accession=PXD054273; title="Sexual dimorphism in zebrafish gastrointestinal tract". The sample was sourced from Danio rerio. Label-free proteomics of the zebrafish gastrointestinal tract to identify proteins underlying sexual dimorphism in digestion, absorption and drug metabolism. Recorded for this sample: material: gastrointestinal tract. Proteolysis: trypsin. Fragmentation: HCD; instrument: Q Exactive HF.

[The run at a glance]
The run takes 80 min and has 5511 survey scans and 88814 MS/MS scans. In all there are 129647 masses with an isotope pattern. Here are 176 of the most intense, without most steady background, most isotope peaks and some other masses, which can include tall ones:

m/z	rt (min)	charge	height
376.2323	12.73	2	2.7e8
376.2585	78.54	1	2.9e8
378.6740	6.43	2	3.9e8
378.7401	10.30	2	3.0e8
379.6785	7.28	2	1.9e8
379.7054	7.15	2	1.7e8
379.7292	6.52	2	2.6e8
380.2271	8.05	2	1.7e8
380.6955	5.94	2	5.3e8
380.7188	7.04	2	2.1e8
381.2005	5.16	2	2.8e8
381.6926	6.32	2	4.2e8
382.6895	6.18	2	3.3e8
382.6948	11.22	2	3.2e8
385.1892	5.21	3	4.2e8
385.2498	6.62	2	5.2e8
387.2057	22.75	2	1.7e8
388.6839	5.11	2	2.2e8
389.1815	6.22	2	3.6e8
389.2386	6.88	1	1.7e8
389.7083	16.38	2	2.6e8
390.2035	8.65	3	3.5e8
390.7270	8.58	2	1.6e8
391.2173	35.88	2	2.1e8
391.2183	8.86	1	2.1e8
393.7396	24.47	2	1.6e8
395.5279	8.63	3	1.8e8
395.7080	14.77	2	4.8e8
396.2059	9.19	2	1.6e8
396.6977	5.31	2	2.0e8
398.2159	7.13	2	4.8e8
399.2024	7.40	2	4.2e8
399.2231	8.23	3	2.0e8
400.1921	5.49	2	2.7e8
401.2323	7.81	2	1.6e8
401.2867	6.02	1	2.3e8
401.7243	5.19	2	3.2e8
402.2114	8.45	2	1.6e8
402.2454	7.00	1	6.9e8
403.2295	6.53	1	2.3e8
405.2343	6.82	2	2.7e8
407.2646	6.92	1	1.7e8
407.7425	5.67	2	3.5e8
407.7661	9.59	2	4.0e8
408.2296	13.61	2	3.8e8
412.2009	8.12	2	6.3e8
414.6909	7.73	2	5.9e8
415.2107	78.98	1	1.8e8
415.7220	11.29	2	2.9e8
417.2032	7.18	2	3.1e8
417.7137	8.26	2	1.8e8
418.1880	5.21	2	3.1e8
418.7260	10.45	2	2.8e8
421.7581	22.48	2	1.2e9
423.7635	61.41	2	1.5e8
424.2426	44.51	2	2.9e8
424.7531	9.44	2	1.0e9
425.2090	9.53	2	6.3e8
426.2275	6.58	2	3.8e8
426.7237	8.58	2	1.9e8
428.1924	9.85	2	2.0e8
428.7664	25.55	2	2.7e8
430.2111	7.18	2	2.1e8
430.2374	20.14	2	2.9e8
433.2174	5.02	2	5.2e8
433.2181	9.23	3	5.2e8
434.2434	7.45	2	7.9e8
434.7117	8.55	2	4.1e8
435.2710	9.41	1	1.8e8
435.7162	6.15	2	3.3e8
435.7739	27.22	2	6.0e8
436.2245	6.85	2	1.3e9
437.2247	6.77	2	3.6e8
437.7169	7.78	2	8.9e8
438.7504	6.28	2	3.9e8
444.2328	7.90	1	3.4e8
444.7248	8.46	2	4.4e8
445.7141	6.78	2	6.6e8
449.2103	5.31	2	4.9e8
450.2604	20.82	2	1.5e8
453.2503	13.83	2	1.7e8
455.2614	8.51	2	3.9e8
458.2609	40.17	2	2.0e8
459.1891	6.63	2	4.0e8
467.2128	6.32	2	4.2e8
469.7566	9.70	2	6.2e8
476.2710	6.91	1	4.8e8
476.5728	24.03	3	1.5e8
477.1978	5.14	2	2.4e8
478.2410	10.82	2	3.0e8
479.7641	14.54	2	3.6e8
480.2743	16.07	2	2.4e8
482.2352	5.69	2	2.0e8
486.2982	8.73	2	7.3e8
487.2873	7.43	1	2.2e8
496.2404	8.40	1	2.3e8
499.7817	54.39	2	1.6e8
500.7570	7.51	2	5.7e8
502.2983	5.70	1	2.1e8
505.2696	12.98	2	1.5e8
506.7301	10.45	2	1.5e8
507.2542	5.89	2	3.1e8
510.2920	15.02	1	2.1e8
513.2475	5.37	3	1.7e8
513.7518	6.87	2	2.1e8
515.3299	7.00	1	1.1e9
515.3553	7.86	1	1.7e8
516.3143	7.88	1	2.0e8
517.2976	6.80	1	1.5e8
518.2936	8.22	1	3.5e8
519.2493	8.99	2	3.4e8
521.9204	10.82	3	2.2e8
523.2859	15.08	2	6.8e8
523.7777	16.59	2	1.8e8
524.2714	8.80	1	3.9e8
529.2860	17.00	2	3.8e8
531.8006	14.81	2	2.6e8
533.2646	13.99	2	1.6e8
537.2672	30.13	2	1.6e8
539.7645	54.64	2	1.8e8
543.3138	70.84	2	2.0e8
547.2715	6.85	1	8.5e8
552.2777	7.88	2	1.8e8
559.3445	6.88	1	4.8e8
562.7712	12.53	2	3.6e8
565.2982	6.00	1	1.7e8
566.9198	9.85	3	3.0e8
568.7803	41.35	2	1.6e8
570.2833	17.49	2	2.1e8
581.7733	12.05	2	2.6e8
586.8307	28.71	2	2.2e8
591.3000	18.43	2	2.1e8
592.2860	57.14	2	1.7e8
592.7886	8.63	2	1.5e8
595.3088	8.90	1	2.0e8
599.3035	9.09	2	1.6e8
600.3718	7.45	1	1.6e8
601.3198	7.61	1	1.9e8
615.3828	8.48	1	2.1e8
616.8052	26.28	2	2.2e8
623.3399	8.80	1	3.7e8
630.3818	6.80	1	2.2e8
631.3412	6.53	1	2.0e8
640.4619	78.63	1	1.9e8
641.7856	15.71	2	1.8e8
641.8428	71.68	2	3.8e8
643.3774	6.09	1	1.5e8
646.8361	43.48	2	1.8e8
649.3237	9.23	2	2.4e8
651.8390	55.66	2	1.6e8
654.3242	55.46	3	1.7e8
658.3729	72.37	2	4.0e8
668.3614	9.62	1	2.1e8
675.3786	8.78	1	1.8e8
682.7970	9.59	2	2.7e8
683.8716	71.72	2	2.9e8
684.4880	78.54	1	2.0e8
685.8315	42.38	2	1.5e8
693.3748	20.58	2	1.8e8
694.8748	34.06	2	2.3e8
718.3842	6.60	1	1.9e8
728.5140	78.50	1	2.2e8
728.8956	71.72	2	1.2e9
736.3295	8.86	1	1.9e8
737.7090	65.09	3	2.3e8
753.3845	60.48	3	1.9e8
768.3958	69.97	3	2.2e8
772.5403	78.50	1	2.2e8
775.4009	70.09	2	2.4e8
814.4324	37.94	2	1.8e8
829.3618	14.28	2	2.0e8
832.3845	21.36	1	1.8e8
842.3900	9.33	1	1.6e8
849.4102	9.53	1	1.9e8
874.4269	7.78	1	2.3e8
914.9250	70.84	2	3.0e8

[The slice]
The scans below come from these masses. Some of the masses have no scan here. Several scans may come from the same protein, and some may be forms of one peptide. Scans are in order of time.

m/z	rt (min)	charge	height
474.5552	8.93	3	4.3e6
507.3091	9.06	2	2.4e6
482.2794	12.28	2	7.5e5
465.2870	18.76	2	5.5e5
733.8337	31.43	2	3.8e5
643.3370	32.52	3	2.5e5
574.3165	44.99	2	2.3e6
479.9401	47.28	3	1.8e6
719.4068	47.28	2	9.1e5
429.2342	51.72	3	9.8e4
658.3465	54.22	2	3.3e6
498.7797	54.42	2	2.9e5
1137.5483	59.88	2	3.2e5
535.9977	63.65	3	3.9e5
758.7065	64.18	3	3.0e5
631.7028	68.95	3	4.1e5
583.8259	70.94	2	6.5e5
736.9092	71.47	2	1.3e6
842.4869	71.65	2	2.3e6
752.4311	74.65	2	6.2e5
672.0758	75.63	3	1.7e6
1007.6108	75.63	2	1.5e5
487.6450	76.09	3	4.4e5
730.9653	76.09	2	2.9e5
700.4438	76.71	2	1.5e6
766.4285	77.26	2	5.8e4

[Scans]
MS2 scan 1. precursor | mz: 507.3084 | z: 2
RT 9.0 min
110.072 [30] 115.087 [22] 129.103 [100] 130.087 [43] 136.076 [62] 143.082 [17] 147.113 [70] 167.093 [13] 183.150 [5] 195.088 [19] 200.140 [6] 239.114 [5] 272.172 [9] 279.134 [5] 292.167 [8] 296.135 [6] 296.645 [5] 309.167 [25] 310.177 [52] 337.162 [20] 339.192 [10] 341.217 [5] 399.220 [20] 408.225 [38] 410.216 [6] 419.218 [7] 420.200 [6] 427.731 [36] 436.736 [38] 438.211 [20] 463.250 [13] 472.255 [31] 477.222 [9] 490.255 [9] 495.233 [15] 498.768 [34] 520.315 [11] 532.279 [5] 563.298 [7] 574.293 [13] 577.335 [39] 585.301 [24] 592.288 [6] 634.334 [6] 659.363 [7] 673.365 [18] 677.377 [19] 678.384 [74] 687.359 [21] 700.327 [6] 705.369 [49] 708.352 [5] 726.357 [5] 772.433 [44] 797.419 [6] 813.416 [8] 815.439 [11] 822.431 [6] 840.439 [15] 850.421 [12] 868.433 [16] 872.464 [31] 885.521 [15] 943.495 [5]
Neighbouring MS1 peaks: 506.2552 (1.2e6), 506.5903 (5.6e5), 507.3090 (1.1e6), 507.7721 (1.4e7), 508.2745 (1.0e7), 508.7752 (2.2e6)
Assignment: KIVVSNTPR
Chance of being right: 90%
Next best: none
Protein: Stalled ribosome sensor GCN1 (gcn1, A0AC58G8S1)
Annotated peaks: 772.433: y7 | 673.365: y6 | 885.521: y8 | 574.293: y5 | 272.172: y2 | 279.134: y5-NH3(2+)

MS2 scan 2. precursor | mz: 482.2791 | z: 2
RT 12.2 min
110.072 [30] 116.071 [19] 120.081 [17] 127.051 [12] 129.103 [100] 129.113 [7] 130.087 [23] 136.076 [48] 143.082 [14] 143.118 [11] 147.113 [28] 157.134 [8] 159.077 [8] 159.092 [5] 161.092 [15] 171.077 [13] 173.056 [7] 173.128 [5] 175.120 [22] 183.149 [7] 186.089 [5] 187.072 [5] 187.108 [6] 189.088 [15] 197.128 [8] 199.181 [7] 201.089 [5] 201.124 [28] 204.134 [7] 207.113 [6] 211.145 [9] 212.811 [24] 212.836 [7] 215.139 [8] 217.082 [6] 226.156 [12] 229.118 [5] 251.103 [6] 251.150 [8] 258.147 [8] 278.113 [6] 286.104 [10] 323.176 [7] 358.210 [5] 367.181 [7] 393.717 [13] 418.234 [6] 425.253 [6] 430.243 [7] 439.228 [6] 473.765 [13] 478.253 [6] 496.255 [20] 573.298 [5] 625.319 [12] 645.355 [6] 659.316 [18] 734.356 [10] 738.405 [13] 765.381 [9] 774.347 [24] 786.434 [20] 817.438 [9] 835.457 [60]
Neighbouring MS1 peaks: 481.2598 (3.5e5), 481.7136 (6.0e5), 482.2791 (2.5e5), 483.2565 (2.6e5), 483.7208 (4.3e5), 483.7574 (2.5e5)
Assignment: KPLFTTEK
Chance of being right: 95%
Next best: none
Protein: Stalled ribosome sensor GCN1 (gcn1, A0AC58G8S1)
Annotated peaks: 129.103: y1-H2O | 835.457: y7 | 147.113: y1 | 130.087: y1-NH3 | 120.081: imm F | 738.405: y6 | 473.765: precursor-NH3(2+) | 625.319: y5 | 226.156: b2 | 817.438: b7 | 258.147: y2-H2O | 478.253: y4 | 418.234: y7(2+)
Probably mixed in: STDYGYTR/2 at m/z 481.71, with 175.120: y1 | 189.088: b2 | 439.228: y3 | 496.255: y4 | 659.316: y5 | 774.347: y6

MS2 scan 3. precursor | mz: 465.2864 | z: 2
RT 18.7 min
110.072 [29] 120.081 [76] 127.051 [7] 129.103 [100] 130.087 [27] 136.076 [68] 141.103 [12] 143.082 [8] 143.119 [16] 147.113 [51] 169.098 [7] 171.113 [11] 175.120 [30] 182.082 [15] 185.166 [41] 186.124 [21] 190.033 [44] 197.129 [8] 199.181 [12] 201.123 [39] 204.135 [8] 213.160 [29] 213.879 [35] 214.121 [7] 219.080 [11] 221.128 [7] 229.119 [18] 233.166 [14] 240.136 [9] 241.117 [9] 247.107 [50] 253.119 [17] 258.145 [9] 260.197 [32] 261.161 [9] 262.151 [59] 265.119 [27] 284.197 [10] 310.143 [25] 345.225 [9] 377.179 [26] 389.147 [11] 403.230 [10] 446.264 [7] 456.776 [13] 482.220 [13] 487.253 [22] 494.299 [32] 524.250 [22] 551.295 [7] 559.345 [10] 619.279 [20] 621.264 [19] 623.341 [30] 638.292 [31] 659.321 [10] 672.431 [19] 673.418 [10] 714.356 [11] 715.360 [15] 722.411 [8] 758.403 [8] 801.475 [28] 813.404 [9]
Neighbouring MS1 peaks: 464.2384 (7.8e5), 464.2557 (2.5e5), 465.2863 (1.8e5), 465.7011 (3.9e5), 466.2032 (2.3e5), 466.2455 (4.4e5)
Assignment: KEILGELK
Chance of being right: 95%
Next best: none
Protein: Stalled ribosome sensor GCN1 (gcn1, A0AC58G8S1)
Annotated peaks: 129.103: y1-H2O | 147.113: y1 | 260.197: y2 | 801.475: y7 | 130.087: y1-NH3 | 672.431: y6 | 456.776: precursor-NH3(2+) | 559.345: y5 | 240.136: b2-H2O | 258.145: b2 | 241.117: b2-NH3 | 446.264: y4

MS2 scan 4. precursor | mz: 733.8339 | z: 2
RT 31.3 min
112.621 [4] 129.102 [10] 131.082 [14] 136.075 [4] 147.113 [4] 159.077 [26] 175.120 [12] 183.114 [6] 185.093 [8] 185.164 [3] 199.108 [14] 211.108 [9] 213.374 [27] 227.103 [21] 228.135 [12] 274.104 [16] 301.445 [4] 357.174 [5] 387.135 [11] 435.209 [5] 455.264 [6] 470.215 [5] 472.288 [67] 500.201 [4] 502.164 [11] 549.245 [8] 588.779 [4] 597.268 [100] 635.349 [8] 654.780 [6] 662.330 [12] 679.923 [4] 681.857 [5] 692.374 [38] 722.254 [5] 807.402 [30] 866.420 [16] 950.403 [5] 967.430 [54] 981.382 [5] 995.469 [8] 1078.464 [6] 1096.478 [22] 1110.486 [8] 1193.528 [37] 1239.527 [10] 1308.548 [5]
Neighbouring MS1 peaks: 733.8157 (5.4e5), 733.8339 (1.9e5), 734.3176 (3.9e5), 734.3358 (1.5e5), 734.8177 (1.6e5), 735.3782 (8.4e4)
Assignment: LNEDEGFINC[Carbamidomethyl]QK
Chance of being right: 90%
Next best: none
Protein: Uncharacterized protein LOC101886059 (si:ch211-271e10.2, A0A8M1P9Z6)
Annotated peaks: 866.420: y7 | 662.330: y5 | 228.135: b2 | 1239.527: y10 | 129.102: y1-H2O | 211.108: b2-NH3 | 995.469: y8 | 549.245: y4 | 1110.486: y9 | 357.174: b3 | 435.209: y3 | 147.113: y1

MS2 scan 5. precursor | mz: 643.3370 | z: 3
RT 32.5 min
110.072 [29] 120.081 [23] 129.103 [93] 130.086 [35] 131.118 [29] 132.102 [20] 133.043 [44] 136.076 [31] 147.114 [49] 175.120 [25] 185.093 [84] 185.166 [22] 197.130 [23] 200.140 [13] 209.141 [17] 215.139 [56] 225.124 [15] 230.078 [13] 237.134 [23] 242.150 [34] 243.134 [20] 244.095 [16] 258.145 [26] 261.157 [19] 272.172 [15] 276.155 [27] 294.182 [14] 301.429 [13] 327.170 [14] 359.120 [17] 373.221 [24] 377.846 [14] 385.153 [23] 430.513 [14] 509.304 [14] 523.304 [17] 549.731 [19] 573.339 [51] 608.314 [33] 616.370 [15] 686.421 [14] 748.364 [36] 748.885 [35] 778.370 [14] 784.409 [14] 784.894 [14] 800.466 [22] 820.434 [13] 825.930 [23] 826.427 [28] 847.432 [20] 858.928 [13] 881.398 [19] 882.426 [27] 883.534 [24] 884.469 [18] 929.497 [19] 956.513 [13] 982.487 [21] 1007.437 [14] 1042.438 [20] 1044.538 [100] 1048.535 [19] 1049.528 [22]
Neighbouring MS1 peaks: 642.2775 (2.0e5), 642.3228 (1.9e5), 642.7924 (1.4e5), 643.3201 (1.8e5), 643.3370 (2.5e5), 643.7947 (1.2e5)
Assignment: no confident match

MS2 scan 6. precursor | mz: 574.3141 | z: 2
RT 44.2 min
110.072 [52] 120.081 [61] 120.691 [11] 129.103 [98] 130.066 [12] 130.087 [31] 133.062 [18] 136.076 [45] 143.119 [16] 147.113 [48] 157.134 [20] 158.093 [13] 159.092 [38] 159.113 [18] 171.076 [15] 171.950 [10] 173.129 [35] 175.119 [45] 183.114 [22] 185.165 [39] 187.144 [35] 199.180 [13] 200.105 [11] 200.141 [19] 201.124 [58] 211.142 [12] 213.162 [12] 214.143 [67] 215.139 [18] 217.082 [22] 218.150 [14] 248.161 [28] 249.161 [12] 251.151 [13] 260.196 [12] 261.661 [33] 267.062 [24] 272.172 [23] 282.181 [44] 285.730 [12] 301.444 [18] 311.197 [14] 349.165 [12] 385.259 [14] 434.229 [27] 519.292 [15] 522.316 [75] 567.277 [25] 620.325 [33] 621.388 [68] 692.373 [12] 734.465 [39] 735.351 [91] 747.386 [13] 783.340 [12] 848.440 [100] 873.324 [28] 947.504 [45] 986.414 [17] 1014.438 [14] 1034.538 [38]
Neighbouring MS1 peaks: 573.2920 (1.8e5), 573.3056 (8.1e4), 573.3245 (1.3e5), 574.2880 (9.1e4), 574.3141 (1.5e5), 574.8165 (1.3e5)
Assignment: LSVLDSVSEAK
Chance of being right: 99%
Next best: none
Protein: Stalled ribosome sensor GCN1 (gcn1, A0AC58G8S1)
Annotated peaks: 848.440: y8 | 129.103: y1-H2O | 735.351: y7 | 201.124: b2 | 147.113: y1 | 947.504: y9 | 282.181: b3-H2O | 1034.538: y10 | 173.129: a2 | 620.325: y6 | 130.087: y1-NH3 | 434.229: y4 | 183.114: b2-H2O | 200.141: y2-H2O | 218.150: y2

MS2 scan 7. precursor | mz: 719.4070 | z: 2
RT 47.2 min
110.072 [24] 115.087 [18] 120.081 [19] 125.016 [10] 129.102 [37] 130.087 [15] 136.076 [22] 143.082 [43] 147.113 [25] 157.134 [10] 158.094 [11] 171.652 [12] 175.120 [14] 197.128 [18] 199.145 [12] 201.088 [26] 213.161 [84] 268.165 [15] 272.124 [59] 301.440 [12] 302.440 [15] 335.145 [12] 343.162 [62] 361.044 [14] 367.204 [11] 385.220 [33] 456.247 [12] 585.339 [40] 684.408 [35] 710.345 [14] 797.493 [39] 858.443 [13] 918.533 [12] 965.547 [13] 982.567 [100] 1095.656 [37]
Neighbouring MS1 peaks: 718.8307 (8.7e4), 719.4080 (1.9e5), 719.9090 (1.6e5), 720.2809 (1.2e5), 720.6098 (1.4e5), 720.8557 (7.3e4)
Assignment: AAEALGQLVSIHTK
Chance of being right: 99%
Next best: none
Protein: Stalled ribosome sensor GCN1 (gcn1, A0AC58G8S1)
Annotated peaks: 982.567: y9 | 213.161: internal LV | 343.162: b4 | 272.124: b3 | 143.082: b2 | 585.339: y5 | 797.493: y7 | 1095.656: y10 | 129.102: y1-H2O | 684.408: y6 | 385.220: y3 | 201.088: internal AE | 147.113: y1 | 110.072: imm H | 115.087: a2 | 130.087: y1-NH3 | 965.547: y9-NH3 | 456.247: b5 | 367.204: y3-H2O

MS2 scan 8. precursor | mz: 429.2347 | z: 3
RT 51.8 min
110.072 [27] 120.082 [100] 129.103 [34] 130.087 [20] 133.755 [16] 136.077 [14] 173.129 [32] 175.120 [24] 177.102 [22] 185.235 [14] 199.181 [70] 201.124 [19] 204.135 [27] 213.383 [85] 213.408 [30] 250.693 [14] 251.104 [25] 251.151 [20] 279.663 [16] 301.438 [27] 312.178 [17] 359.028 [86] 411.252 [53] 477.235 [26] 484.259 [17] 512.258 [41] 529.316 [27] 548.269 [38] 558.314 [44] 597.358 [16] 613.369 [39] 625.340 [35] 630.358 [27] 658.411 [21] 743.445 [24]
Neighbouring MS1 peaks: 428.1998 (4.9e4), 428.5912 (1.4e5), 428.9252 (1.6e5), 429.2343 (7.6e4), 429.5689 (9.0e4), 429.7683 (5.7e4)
Assignment: HLFNILAGSEGK
Chance of being right: 99%
Next best: none
Protein: Stalled ribosome sensor GCN1 (gcn1, A0AC58G8S1)
Annotated peaks: 120.082: imm F | 512.258: b4 | 548.269: y6 | 625.340: b5 | 129.103: y1-H2O | 110.072: imm H | 204.135: y2 | 477.235: y5 | 130.087: y1-NH3 | 251.151: b2

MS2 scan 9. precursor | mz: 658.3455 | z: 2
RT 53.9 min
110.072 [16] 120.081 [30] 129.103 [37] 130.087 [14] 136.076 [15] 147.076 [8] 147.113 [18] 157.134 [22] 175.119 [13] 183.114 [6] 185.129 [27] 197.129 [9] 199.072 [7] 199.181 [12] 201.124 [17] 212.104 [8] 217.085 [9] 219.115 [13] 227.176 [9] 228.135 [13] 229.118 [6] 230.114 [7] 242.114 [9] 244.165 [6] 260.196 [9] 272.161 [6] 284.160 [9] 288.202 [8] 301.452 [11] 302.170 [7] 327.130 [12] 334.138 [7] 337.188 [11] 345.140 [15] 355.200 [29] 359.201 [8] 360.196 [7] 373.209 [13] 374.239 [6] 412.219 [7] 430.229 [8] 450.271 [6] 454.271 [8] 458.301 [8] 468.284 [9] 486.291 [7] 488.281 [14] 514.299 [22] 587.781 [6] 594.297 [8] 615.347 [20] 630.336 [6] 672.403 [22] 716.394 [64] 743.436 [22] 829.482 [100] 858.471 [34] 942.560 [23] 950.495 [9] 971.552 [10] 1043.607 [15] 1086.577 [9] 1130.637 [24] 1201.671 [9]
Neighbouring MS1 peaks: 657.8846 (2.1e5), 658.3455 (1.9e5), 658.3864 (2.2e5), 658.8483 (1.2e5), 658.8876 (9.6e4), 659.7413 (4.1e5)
Assignment: AGTDIDAAINNLK
Chance of being right: 99%
Next best: none
Protein: Uncharacterized protein LOC101886059 (si:ch211-271e10.2, A0A8M1P9Z6)
Annotated peaks: 129.103: y1-H2O | 858.471: y8 | 743.436: y7 | 672.403: y6 | 147.113: y1 | 345.140: b4 | 130.087: y1-NH3 | 488.281: y4 | 327.130: b4-H2O | 971.552: y9 | 1086.577: y10 | 260.196: y2 | 212.104: b3-H2O | 230.114: b3 | 374.239: y3
Probably mixed in: IASTILTTPELR/2 at m/z 657.88, with 175.119: y1 | 185.129: b2 | 272.161: b3 | 288.202: y2 | 373.209: b4 | 486.291: b5 | 514.299: y4 | 615.347: y5 | 716.394: y6 | 829.482: y7 | 942.560: y8 | 1043.607: y9 | 1130.637: y10 | 1201.671: y11

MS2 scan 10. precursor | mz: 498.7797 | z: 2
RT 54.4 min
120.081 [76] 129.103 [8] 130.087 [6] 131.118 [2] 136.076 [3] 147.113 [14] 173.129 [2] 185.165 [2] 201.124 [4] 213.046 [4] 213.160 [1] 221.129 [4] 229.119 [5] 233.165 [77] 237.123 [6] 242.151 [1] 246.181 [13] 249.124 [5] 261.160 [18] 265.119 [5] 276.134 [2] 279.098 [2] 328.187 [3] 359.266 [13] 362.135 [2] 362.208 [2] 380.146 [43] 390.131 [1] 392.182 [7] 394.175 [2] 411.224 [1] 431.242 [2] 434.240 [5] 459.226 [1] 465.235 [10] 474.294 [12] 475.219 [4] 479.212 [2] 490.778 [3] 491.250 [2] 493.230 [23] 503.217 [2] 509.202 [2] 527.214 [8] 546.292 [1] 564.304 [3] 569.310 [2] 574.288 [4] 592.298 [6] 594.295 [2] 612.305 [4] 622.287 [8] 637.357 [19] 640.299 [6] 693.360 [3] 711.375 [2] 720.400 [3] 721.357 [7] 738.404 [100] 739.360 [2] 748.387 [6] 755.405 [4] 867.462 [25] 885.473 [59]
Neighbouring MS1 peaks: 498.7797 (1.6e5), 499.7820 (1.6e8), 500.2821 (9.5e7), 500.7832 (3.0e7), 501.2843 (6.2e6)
Assignment: not identified

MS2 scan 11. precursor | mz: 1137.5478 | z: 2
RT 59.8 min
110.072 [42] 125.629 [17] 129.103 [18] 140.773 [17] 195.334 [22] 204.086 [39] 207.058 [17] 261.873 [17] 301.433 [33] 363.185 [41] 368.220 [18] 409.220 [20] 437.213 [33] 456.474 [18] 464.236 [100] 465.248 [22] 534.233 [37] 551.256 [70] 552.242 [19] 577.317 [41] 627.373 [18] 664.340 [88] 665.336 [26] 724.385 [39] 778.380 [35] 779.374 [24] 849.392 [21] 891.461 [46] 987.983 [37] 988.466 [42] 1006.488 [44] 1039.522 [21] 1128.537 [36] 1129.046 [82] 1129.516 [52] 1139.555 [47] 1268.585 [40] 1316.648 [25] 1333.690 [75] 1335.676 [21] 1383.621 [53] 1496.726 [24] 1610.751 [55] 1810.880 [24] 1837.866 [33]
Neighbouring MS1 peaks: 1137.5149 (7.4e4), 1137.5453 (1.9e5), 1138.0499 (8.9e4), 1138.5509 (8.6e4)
Assignment: LGEHNIDINEGTEQFITSEK
Chance of being right: 75%
Next best: something unlisted (25%)
Annotated peaks: 464.236: y4 | 664.340: b6 | 1129.046: precursor-NH3(2+) | 551.256: b5 | 1610.751: y14 | 1139.555: y10 | 1006.488: b9 | 110.072: imm H | 988.466: b9-H2O | 577.317: y5 | 363.185: y3 | 1268.585: y11 | 724.385: y6 | 534.233: b5-NH3 | 987.983: y17(2+) | 1128.537: precursor-H2O(2+) | 437.213: b4 | 1837.866: y16 | 779.374: b7 | 1810.880: b16 | 849.392: b15(2+) | 409.220: a4 | 129.103: y1-H2O

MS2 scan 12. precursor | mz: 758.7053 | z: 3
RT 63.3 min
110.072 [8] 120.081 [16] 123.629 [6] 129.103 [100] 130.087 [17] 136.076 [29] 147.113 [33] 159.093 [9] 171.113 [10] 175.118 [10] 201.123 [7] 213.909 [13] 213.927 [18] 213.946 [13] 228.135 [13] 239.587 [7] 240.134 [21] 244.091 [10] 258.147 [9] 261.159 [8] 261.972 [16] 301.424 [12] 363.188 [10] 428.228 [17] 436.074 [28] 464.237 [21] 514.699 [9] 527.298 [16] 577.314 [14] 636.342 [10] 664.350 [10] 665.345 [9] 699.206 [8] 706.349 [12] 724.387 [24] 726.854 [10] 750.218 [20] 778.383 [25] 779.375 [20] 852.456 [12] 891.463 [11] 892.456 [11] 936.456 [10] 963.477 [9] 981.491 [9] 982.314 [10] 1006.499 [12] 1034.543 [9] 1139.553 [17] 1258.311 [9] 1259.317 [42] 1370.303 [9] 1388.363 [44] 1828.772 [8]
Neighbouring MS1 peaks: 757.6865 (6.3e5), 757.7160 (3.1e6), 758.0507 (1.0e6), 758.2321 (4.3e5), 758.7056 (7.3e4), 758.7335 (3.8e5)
Assignment: LGEHNIDINEGTEQFITSEK
Chance of being right: 75%
Next best: something unlisted (25%)
Annotated peaks: 129.103: y1-H2O | 147.113: y1 | 724.387: y6 | 464.237: y4 | 779.375: b7 | 130.087: y1-NH3 | 1139.553: y10 | 120.081: imm F | 577.314: y5 | 852.456: y7 | 1006.499: b9 | 892.456: b8 | 363.188: y3 | 664.350: b6 | 171.113: b2 | 981.491: y8 | 258.147: y2-H2O | 963.477: y8-H2O | 110.072: imm H

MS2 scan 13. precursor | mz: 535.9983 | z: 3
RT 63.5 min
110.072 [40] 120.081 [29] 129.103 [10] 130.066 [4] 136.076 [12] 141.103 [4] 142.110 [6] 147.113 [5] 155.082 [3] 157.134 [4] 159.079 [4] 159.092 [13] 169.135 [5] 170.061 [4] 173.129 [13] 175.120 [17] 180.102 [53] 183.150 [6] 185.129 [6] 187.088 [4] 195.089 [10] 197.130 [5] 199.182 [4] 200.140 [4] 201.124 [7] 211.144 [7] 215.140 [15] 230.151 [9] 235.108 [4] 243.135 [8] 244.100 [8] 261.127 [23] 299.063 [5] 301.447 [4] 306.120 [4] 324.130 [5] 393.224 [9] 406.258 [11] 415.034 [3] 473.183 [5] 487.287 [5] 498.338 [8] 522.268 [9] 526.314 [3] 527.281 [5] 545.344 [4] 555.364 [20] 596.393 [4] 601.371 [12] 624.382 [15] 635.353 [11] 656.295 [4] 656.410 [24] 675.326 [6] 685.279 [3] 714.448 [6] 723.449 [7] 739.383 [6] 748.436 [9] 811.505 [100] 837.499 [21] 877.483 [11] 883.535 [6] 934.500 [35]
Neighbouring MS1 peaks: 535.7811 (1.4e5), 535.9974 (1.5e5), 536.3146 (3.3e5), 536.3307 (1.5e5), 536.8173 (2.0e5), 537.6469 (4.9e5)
Assignment: ALRPSVVNITGPLIR
Chance of being right: 99%
Next best: none
Protein: Stalled ribosome sensor GCN1 (gcn1, A0AC58G8S1)
Annotated peaks: 656.410: y6 | 837.499: b8 | 555.364: y5 | 175.120: y1 | 624.382: b6 | 498.338: y4 | 723.449: b7 | 883.535: y8 | 185.129: b2 | 157.134: a2 | 526.314: b10(2+)

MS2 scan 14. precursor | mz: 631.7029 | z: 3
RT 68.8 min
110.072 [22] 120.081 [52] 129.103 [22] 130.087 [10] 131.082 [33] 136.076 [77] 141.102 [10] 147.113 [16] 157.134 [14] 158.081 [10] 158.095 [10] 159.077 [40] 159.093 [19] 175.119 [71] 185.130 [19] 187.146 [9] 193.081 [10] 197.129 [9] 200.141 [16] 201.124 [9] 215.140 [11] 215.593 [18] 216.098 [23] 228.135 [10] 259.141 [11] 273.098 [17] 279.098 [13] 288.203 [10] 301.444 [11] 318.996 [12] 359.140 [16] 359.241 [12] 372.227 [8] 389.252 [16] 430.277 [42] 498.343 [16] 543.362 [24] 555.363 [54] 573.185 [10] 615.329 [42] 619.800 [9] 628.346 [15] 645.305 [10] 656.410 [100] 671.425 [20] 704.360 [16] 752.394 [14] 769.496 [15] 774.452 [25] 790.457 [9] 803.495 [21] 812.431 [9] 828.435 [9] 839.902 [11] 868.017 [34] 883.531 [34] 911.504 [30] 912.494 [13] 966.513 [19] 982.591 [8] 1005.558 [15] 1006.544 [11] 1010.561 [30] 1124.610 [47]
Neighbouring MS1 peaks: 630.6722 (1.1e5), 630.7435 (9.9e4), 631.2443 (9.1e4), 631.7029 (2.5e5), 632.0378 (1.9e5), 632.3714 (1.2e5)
Relative to scan 13, the neutral mass is about 287.11 Da heavier. Shared peaks include that scan's y1, y4, y5, y6 and y8. Moved by the same mass: scan 13's b6 to 911.504 (b9 here), b7 to 1010.561 (b10 here), b8 to 1124.610 (b11 here).
Assignment: SAEALRPSVVNITGPLIR
Chance of being right: 99%
Next best: none
Protein: Stalled ribosome sensor GCN1 (gcn1, A0AC58G8S1)
Annotated peaks: 656.410: y6 | 175.119: y1 | 555.363: y5 | 1124.610: b11 | 159.077: b2 | 883.531: y8 | 868.017: y16(2+) | 131.082: a2 | 911.504: b9 | 1010.561: b10 | 803.495: y15(2+) | 185.130: internal AL | 200.141: internal NI-CO | 498.343: y4 | 769.496: y7 | 628.346: b6 | 157.134: internal AL-CO | 215.140: internal IT | 158.095: y1-NH3 | 228.135: internal NI | 288.203: y2 | 197.129: internal IT-H2O | 187.146: internal IT-CO | 812.431: b8

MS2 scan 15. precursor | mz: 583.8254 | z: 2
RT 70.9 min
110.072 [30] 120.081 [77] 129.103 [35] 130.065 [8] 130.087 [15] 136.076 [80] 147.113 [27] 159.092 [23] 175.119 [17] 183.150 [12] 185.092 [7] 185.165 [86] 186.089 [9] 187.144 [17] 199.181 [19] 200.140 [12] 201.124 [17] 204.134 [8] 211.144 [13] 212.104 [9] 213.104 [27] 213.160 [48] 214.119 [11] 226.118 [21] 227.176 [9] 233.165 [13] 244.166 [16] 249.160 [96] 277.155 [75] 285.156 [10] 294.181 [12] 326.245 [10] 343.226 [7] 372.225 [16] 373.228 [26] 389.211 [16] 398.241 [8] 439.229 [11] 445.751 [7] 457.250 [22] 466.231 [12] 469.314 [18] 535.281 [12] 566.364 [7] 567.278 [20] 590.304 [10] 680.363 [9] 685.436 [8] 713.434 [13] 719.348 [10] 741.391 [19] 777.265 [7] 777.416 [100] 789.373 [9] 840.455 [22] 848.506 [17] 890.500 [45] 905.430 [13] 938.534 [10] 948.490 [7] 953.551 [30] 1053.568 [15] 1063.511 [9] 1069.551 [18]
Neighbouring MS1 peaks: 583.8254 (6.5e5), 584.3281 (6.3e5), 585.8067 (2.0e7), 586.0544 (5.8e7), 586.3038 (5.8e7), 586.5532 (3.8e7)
Assignment: IYLPLTFGDK
Chance of being right: 99%
Next best: none
Protein: Stalled ribosome sensor GCN1 (gcn1, A0AC58G8S1)
Annotated peaks: 777.416: y7 | 249.160: a2 | 136.076: imm Y | 120.081: imm F | 277.155: b2 | 890.500: y8 | 129.103: y1-H2O | 147.113: y1 | 567.278: y5 | 372.225: b3-H2O | 389.211: y7(2+) | 130.087: y1-NH3 | 1053.568: y9 | 211.144: internal LP | 466.231: y4 | 183.150: internal LP-CO | 680.363: y6 | 445.751: y8(2+)

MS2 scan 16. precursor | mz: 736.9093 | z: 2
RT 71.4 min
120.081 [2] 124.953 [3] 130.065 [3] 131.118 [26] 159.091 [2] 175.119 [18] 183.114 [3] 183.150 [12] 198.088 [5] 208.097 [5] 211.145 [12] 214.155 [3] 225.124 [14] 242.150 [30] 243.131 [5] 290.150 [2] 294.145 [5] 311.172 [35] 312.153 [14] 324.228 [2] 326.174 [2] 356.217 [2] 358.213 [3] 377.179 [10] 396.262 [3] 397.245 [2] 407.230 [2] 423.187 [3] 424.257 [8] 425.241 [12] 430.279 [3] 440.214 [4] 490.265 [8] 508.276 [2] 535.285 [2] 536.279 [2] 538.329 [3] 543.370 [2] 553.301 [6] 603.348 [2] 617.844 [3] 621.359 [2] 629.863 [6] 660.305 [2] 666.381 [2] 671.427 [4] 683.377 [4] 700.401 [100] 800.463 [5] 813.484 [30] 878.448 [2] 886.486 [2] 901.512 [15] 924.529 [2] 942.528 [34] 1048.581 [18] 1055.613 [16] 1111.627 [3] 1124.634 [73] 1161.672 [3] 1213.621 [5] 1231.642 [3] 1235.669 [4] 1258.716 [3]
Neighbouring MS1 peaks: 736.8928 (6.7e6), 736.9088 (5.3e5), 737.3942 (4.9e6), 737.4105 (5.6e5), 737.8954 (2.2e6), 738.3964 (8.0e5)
Assignment: VDPLFTEQLAAIR
Chance of being right: 99%
Next best: none
Protein: Stalled ribosome sensor GCN1 (gcn1, A0AC58G8S1)
Annotated peaks: 1048.581: y9 | 175.119: y1 | 901.512: y8 | 312.153: b3 | 425.241: b4 | 629.863: y11(2+) | 800.463: y7 | 294.145: b3-H2O | 671.427: y6 | 1258.716: y11 | 1161.672: y10 | 430.279: y4 | 397.245: a4 | 407.230: b4-H2O | 120.081: imm F | 543.370: y5

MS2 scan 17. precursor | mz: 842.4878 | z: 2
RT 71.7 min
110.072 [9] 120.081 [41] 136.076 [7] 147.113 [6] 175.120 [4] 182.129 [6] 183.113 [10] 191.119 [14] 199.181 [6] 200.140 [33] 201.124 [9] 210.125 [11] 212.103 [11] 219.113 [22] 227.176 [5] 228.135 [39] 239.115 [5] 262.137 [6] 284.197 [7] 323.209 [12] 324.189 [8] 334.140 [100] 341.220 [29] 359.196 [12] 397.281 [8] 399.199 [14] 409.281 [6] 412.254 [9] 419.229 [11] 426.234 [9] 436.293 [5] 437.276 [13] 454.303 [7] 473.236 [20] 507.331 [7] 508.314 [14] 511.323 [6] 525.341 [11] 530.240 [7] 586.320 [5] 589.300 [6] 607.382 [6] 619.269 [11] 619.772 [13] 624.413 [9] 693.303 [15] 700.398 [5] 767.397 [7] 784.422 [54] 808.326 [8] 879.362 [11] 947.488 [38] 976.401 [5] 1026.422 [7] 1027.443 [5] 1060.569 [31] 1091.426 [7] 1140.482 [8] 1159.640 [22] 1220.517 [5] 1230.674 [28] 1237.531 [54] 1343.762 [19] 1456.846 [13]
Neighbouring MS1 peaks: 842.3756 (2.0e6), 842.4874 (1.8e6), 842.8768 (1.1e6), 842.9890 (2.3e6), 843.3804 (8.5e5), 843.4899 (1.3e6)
Assignment: QVIIAVLYPTINPDK
Chance of being right: 99%
Next best: none
Protein: Uncharacterized protein LOC101886059 (si:ch211-271e10.2, A0A8M1P9Z6)
Annotated peaks: 784.422: y7 | 228.135: b2 | 947.488: y8 | 200.140: a2 | 1060.569: y9 | 341.220: b3 | 1230.674: y11 | 1159.640: y10 | 473.236: y4 | 1343.762: y12 | 508.314: b5-NH3 | 1456.846: y13 | 437.276: b4-NH3 | 323.209: b3-H2O | 359.196: y3 | 525.341: b5 | 212.103: internal NP | 210.125: b2-H2O | 624.413: b6 | 426.234: internal PTIN | 324.189: b3-NH3 | 397.281: internal VIIA | 136.076: imm Y | 507.331: b5-H2O | 284.197: internal IAV | 767.397: y7-NH3 | 454.303: b4 | 262.137: y2 | 607.382: b6-NH3 | 147.113: y1 | 199.181: internal II-CO | 436.293: b4-H2O | 227.176: internal II | 586.320: y5
Probably mixed in: FADLPNFADYMHDK/2 at m/z 842.38, with 219.113: b2 | 334.140: b3 | 399.199: y3 | 530.240: y4 | 693.303: y5 | 808.326: y6 | 1140.482: y9 | 1237.531: y10

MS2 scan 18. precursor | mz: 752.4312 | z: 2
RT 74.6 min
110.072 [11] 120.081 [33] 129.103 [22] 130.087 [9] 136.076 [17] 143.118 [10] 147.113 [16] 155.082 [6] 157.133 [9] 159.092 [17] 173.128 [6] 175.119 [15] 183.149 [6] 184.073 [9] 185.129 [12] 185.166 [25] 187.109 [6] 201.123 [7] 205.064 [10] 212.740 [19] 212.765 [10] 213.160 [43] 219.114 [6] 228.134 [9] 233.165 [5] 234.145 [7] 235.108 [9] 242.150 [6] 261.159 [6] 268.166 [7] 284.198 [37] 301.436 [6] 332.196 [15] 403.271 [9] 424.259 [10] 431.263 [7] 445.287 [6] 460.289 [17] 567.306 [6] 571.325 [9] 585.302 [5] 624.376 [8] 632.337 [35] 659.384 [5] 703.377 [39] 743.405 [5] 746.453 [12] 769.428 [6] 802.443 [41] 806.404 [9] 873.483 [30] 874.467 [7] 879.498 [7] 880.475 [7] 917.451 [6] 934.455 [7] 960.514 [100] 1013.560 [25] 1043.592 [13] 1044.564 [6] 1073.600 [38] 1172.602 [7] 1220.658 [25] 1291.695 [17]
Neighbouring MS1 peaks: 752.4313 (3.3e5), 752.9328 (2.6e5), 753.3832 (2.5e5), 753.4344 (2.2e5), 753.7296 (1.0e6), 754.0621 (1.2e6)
Assignment: VLAFLSAVAGDALTR
Chance of being right: 99%
Next best: none
Protein: Stalled ribosome sensor GCN1 (gcn1, A0AC58G8S1)
Annotated peaks: 960.514: y10 | 213.160: b2 | 802.443: y8 | 703.377: y7 | 1073.600: y11 | 284.198: b3 | 632.337: y6 | 120.081: imm F | 873.483: y9 | 1220.658: y12 | 185.166: a2 | 460.289: y4 | 1291.695: y13 | 175.119: y1 | 332.196: internal LAF | 185.129: internal LA | 228.134: internal VAG | 403.271: a4 | 157.133: internal LA-CO | 431.263: b4 | 201.123: internal LS | 173.128: internal LS-CO | 219.114: internal AF | 1044.564: b11 | 261.159: internal FL | 242.150: internal AVA | 233.165: internal FL-CO

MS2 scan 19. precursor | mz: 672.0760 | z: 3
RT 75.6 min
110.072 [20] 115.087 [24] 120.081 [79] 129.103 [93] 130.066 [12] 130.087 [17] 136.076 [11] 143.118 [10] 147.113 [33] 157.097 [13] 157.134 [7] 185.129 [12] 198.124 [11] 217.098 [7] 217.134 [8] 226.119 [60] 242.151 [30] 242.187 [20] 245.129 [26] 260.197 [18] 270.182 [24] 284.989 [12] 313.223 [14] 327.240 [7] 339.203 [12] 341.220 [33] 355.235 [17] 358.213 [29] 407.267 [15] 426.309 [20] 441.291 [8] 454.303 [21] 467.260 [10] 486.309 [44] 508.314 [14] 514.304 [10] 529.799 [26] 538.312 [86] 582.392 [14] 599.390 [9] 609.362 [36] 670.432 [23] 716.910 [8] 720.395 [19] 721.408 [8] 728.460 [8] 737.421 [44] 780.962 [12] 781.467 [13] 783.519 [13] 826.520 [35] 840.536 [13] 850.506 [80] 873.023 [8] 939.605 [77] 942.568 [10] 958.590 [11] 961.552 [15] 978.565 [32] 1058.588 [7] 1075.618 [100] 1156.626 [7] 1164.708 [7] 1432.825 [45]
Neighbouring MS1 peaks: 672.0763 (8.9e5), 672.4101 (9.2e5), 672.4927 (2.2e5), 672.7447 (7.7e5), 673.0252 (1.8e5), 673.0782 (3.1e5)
Assignment: VGIALKPFLPQLQTTFLK
Chance of being right: 99%
Next best: none
Protein: Stalled ribosome sensor GCN1 (gcn1, A0AC58G8S1)
Annotated peaks: 1075.618: y9 | 129.103: a2 | 538.312: y9(2+) | 850.506: y7 | 120.081: imm F | 939.605: b9 | 226.119: internal PQ | 1432.825: y12 | 737.421: y6 | 486.309: internal LKPF | 609.362: y5 | 826.520: b8 | 147.113: y1 | 341.220: b4 | 978.565: y8 | 242.151: internal QL | 358.213: internal PFL | 529.799: y9-NH3(2+) | 245.129: internal PF | 270.182: b3 | 454.303: b5 | 242.187: a3 | 426.309: a5 | 720.395: y6-NH3 | 260.197: y2 | 130.087: y1-NH3 | 355.235: internal GIAL | 407.267: y3 | 313.223: a4 | 508.314: y4 | 157.097: b2 | 781.467: y13(2+) M+1 | 339.203: internal LPQ | 185.129: internal IA | 780.962: y13(2+) | 198.124: internal PQ-CO | 467.260: internal PQLQ | 716.910: y12(2+) | 217.134: internal PF-CO | 873.023: y15(2+) | 1164.708: b11 | 157.134: internal IA-CO | 1058.588: y9-NH3

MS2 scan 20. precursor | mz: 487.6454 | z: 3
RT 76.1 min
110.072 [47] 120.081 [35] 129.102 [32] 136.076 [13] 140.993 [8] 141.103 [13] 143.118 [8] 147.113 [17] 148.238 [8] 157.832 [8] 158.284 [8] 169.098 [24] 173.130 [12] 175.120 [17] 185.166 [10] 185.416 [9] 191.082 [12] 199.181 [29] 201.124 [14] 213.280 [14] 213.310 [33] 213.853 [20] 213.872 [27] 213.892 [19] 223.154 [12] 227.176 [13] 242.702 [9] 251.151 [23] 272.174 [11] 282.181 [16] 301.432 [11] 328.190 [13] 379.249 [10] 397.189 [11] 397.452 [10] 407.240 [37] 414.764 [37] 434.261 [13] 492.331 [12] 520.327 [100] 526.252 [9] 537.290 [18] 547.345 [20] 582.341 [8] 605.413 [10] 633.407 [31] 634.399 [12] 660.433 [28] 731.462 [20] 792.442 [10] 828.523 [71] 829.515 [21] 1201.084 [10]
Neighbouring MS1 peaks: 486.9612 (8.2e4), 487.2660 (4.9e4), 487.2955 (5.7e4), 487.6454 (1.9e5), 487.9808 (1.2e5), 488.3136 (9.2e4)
Assignment: HLGVILPALLSSLK
Chance of being right: 99%
Next best: none
Protein: Stalled ribosome sensor GCN1 (gcn1, A0AC58G8S1)
Annotated peaks: 520.327: b5 | 828.523: y8 | 110.072: imm H | 414.764: y8(2+) | 407.240: b4 | 129.102: y1-H2O | 633.407: b6 | 199.181: internal IL-CO | 660.433: y6 | 169.098: internal PA | 251.151: b2 | 547.345: y5 | 731.462: y7 | 147.113: y1 | 282.181: internal LPA | 201.124: internal LS | 434.261: y4 | 227.176: internal IL | 141.103: internal PA-CO | 492.331: a5 | 173.130: internal LS-CO | 223.154: a2 | 605.413: a6

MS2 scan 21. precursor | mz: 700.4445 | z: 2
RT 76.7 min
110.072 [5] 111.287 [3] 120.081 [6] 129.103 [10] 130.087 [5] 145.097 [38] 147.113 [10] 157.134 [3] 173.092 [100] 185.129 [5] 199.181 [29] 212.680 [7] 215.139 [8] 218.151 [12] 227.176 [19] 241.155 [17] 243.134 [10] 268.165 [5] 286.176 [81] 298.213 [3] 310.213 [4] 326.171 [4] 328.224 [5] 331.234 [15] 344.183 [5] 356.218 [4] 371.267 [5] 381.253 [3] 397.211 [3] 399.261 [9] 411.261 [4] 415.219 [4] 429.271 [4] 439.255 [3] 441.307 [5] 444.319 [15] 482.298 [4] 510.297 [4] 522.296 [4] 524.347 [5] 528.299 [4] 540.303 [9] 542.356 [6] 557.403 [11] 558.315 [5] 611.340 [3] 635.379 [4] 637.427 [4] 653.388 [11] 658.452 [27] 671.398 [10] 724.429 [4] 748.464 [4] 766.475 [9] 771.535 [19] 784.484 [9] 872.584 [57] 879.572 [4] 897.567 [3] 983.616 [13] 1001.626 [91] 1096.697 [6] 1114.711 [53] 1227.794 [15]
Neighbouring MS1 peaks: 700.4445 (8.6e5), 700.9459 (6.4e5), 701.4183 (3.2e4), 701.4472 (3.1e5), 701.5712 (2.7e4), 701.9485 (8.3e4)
Assignment: TALLETLTLLLAK
Chance of being right: 99%
Next best: none
Protein: Stalled ribosome sensor GCN1 (gcn1, A0AC58G8S1)
Annotated peaks: 173.092: b2 | 1001.626: y9 | 286.176: b3 | 872.584: y8 | 1114.711: y10 | 145.097: a2 | 199.181: internal LL-CO | 658.452: y6 | 771.535: y7 | 227.176: internal LL | 1227.794: y11 | 444.319: y4 | 331.234: y3 | 983.616: y9-H2O | 218.151: y2 | 557.403: y5 | 129.103: y1-H2O | 243.134: internal LE | 147.113: y1 | 399.261: b4 | 215.139: internal TL | 1096.697: y10-H2O | 371.267: a4 | 268.165: b3-H2O | 185.129: internal AL | 328.224: internal LTL | 130.087: y1-NH3 | 441.307: internal LTLL | 344.183: internal LET | 326.171: internal LET-H2O | 356.218: internal LLE | 528.299: b5 | 510.297: b5-H2O | 310.213: internal LTL-H2O | 429.271: internal TLTL | 724.429: b7-H2O | 381.253: b4-H2O | 298.213: internal ALL | 611.340: b6-H2O | 157.134: internal AL-CO

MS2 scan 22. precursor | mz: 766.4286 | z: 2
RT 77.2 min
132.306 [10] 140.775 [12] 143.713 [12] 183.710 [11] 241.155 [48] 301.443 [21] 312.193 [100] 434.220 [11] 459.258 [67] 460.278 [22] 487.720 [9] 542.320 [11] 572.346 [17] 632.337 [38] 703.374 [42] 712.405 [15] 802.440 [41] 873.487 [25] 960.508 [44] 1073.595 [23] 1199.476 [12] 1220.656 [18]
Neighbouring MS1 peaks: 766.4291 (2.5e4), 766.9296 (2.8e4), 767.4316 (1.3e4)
Relative to scan 18, the neutral mass is about 27.99 Da heavier. Recurring here: that scan's y6, y7, y8, y9, y10, y11 and y12. Moved by the same mass: scan 18's b2 to 241.155, b3 to 312.193, b4 to 459.258.
Assignment: [Formyl]-VLAFLSAVAGDALTR
Chance of being right: 90%
Next best: none
Protein: Stalled ribosome sensor GCN1 (gcn1, A0AC58G8S1)
Annotated peaks: 312.193: b3 | 459.258: b4 | 241.155: b2 | 960.508: y10 | 703.374: y7 | 802.440: y8 | 632.337: y6 | 873.487: y9 | 1073.595: y11 | 1220.656: y12 | 572.346: b5 | 712.405: b7-H2O

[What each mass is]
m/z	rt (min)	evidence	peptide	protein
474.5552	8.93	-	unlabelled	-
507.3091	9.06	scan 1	KIVVSNTPR	gcn1
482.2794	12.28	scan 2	KPLFTTEK	gcn1
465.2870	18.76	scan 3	KEILGELK	gcn1
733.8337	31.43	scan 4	LNEDEGFINC[Carbamidomethyl]QK	si:ch211-271e10.2
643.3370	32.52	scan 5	unlabelled	-
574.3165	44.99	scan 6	LSVLDSVSEAK	gcn1
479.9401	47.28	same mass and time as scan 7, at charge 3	AAEALGQLVSIHTK	gcn1
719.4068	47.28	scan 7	AAEALGQLVSIHTK	gcn1
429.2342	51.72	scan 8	HLFNILAGSEGK	gcn1
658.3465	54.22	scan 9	AGTDIDAAINNLK	si:ch211-271e10.2
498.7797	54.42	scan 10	unlabelled	-
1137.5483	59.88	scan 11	LGEHNIDINEGTEQFITSEK (uncertain)	-
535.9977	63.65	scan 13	ALRPSVVNITGPLIR	gcn1
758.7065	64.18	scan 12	LGEHNIDINEGTEQFITSEK (uncertain)	-
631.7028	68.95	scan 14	SAEALRPSVVNITGPLIR	gcn1
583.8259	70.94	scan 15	IYLPLTFGDK	gcn1
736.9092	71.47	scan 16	VDPLFTEQLAAIR	gcn1
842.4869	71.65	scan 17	QVIIAVLYPTINPDK	si:ch211-271e10.2
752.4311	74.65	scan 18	VLAFLSAVAGDALTR	gcn1
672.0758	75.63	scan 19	VGIALKPFLPQLQTTFLK	gcn1
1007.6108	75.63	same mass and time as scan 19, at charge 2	VGIALKPFLPQLQTTFLK	gcn1
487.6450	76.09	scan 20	HLGVILPALLSSLK	gcn1
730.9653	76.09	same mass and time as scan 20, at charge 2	HLGVILPALLSSLK	gcn1
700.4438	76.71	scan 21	TALLETLTLLLAK	gcn1
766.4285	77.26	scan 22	[Formyl]-VLAFLSAVAGDALTR	gcn1

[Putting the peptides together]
- Scans 1, 2, 3, 6, 7, 8, 13, 14, 15, 16, 18, 19, 20, 21 and 22: 14 peptides of Stalled ribosome sensor GCN1 (gcn1, A0AC58G8S1). These scans cover residues 29-36, 343-354, 501-511, 524-531, 1757-1766, 1905-1913, 2089-2117, 2291-2308, 2320-2350 and 2363-2389 of its 2669 residues.
- Scans 4, 9 and 17: 3 peptides of Uncharacterized protein LOC101886059 (si:ch211-271e10.2, A0A8M1P9Z6). These scans cover residues 46-58, 65-79 and 100-111 of its 155 residues.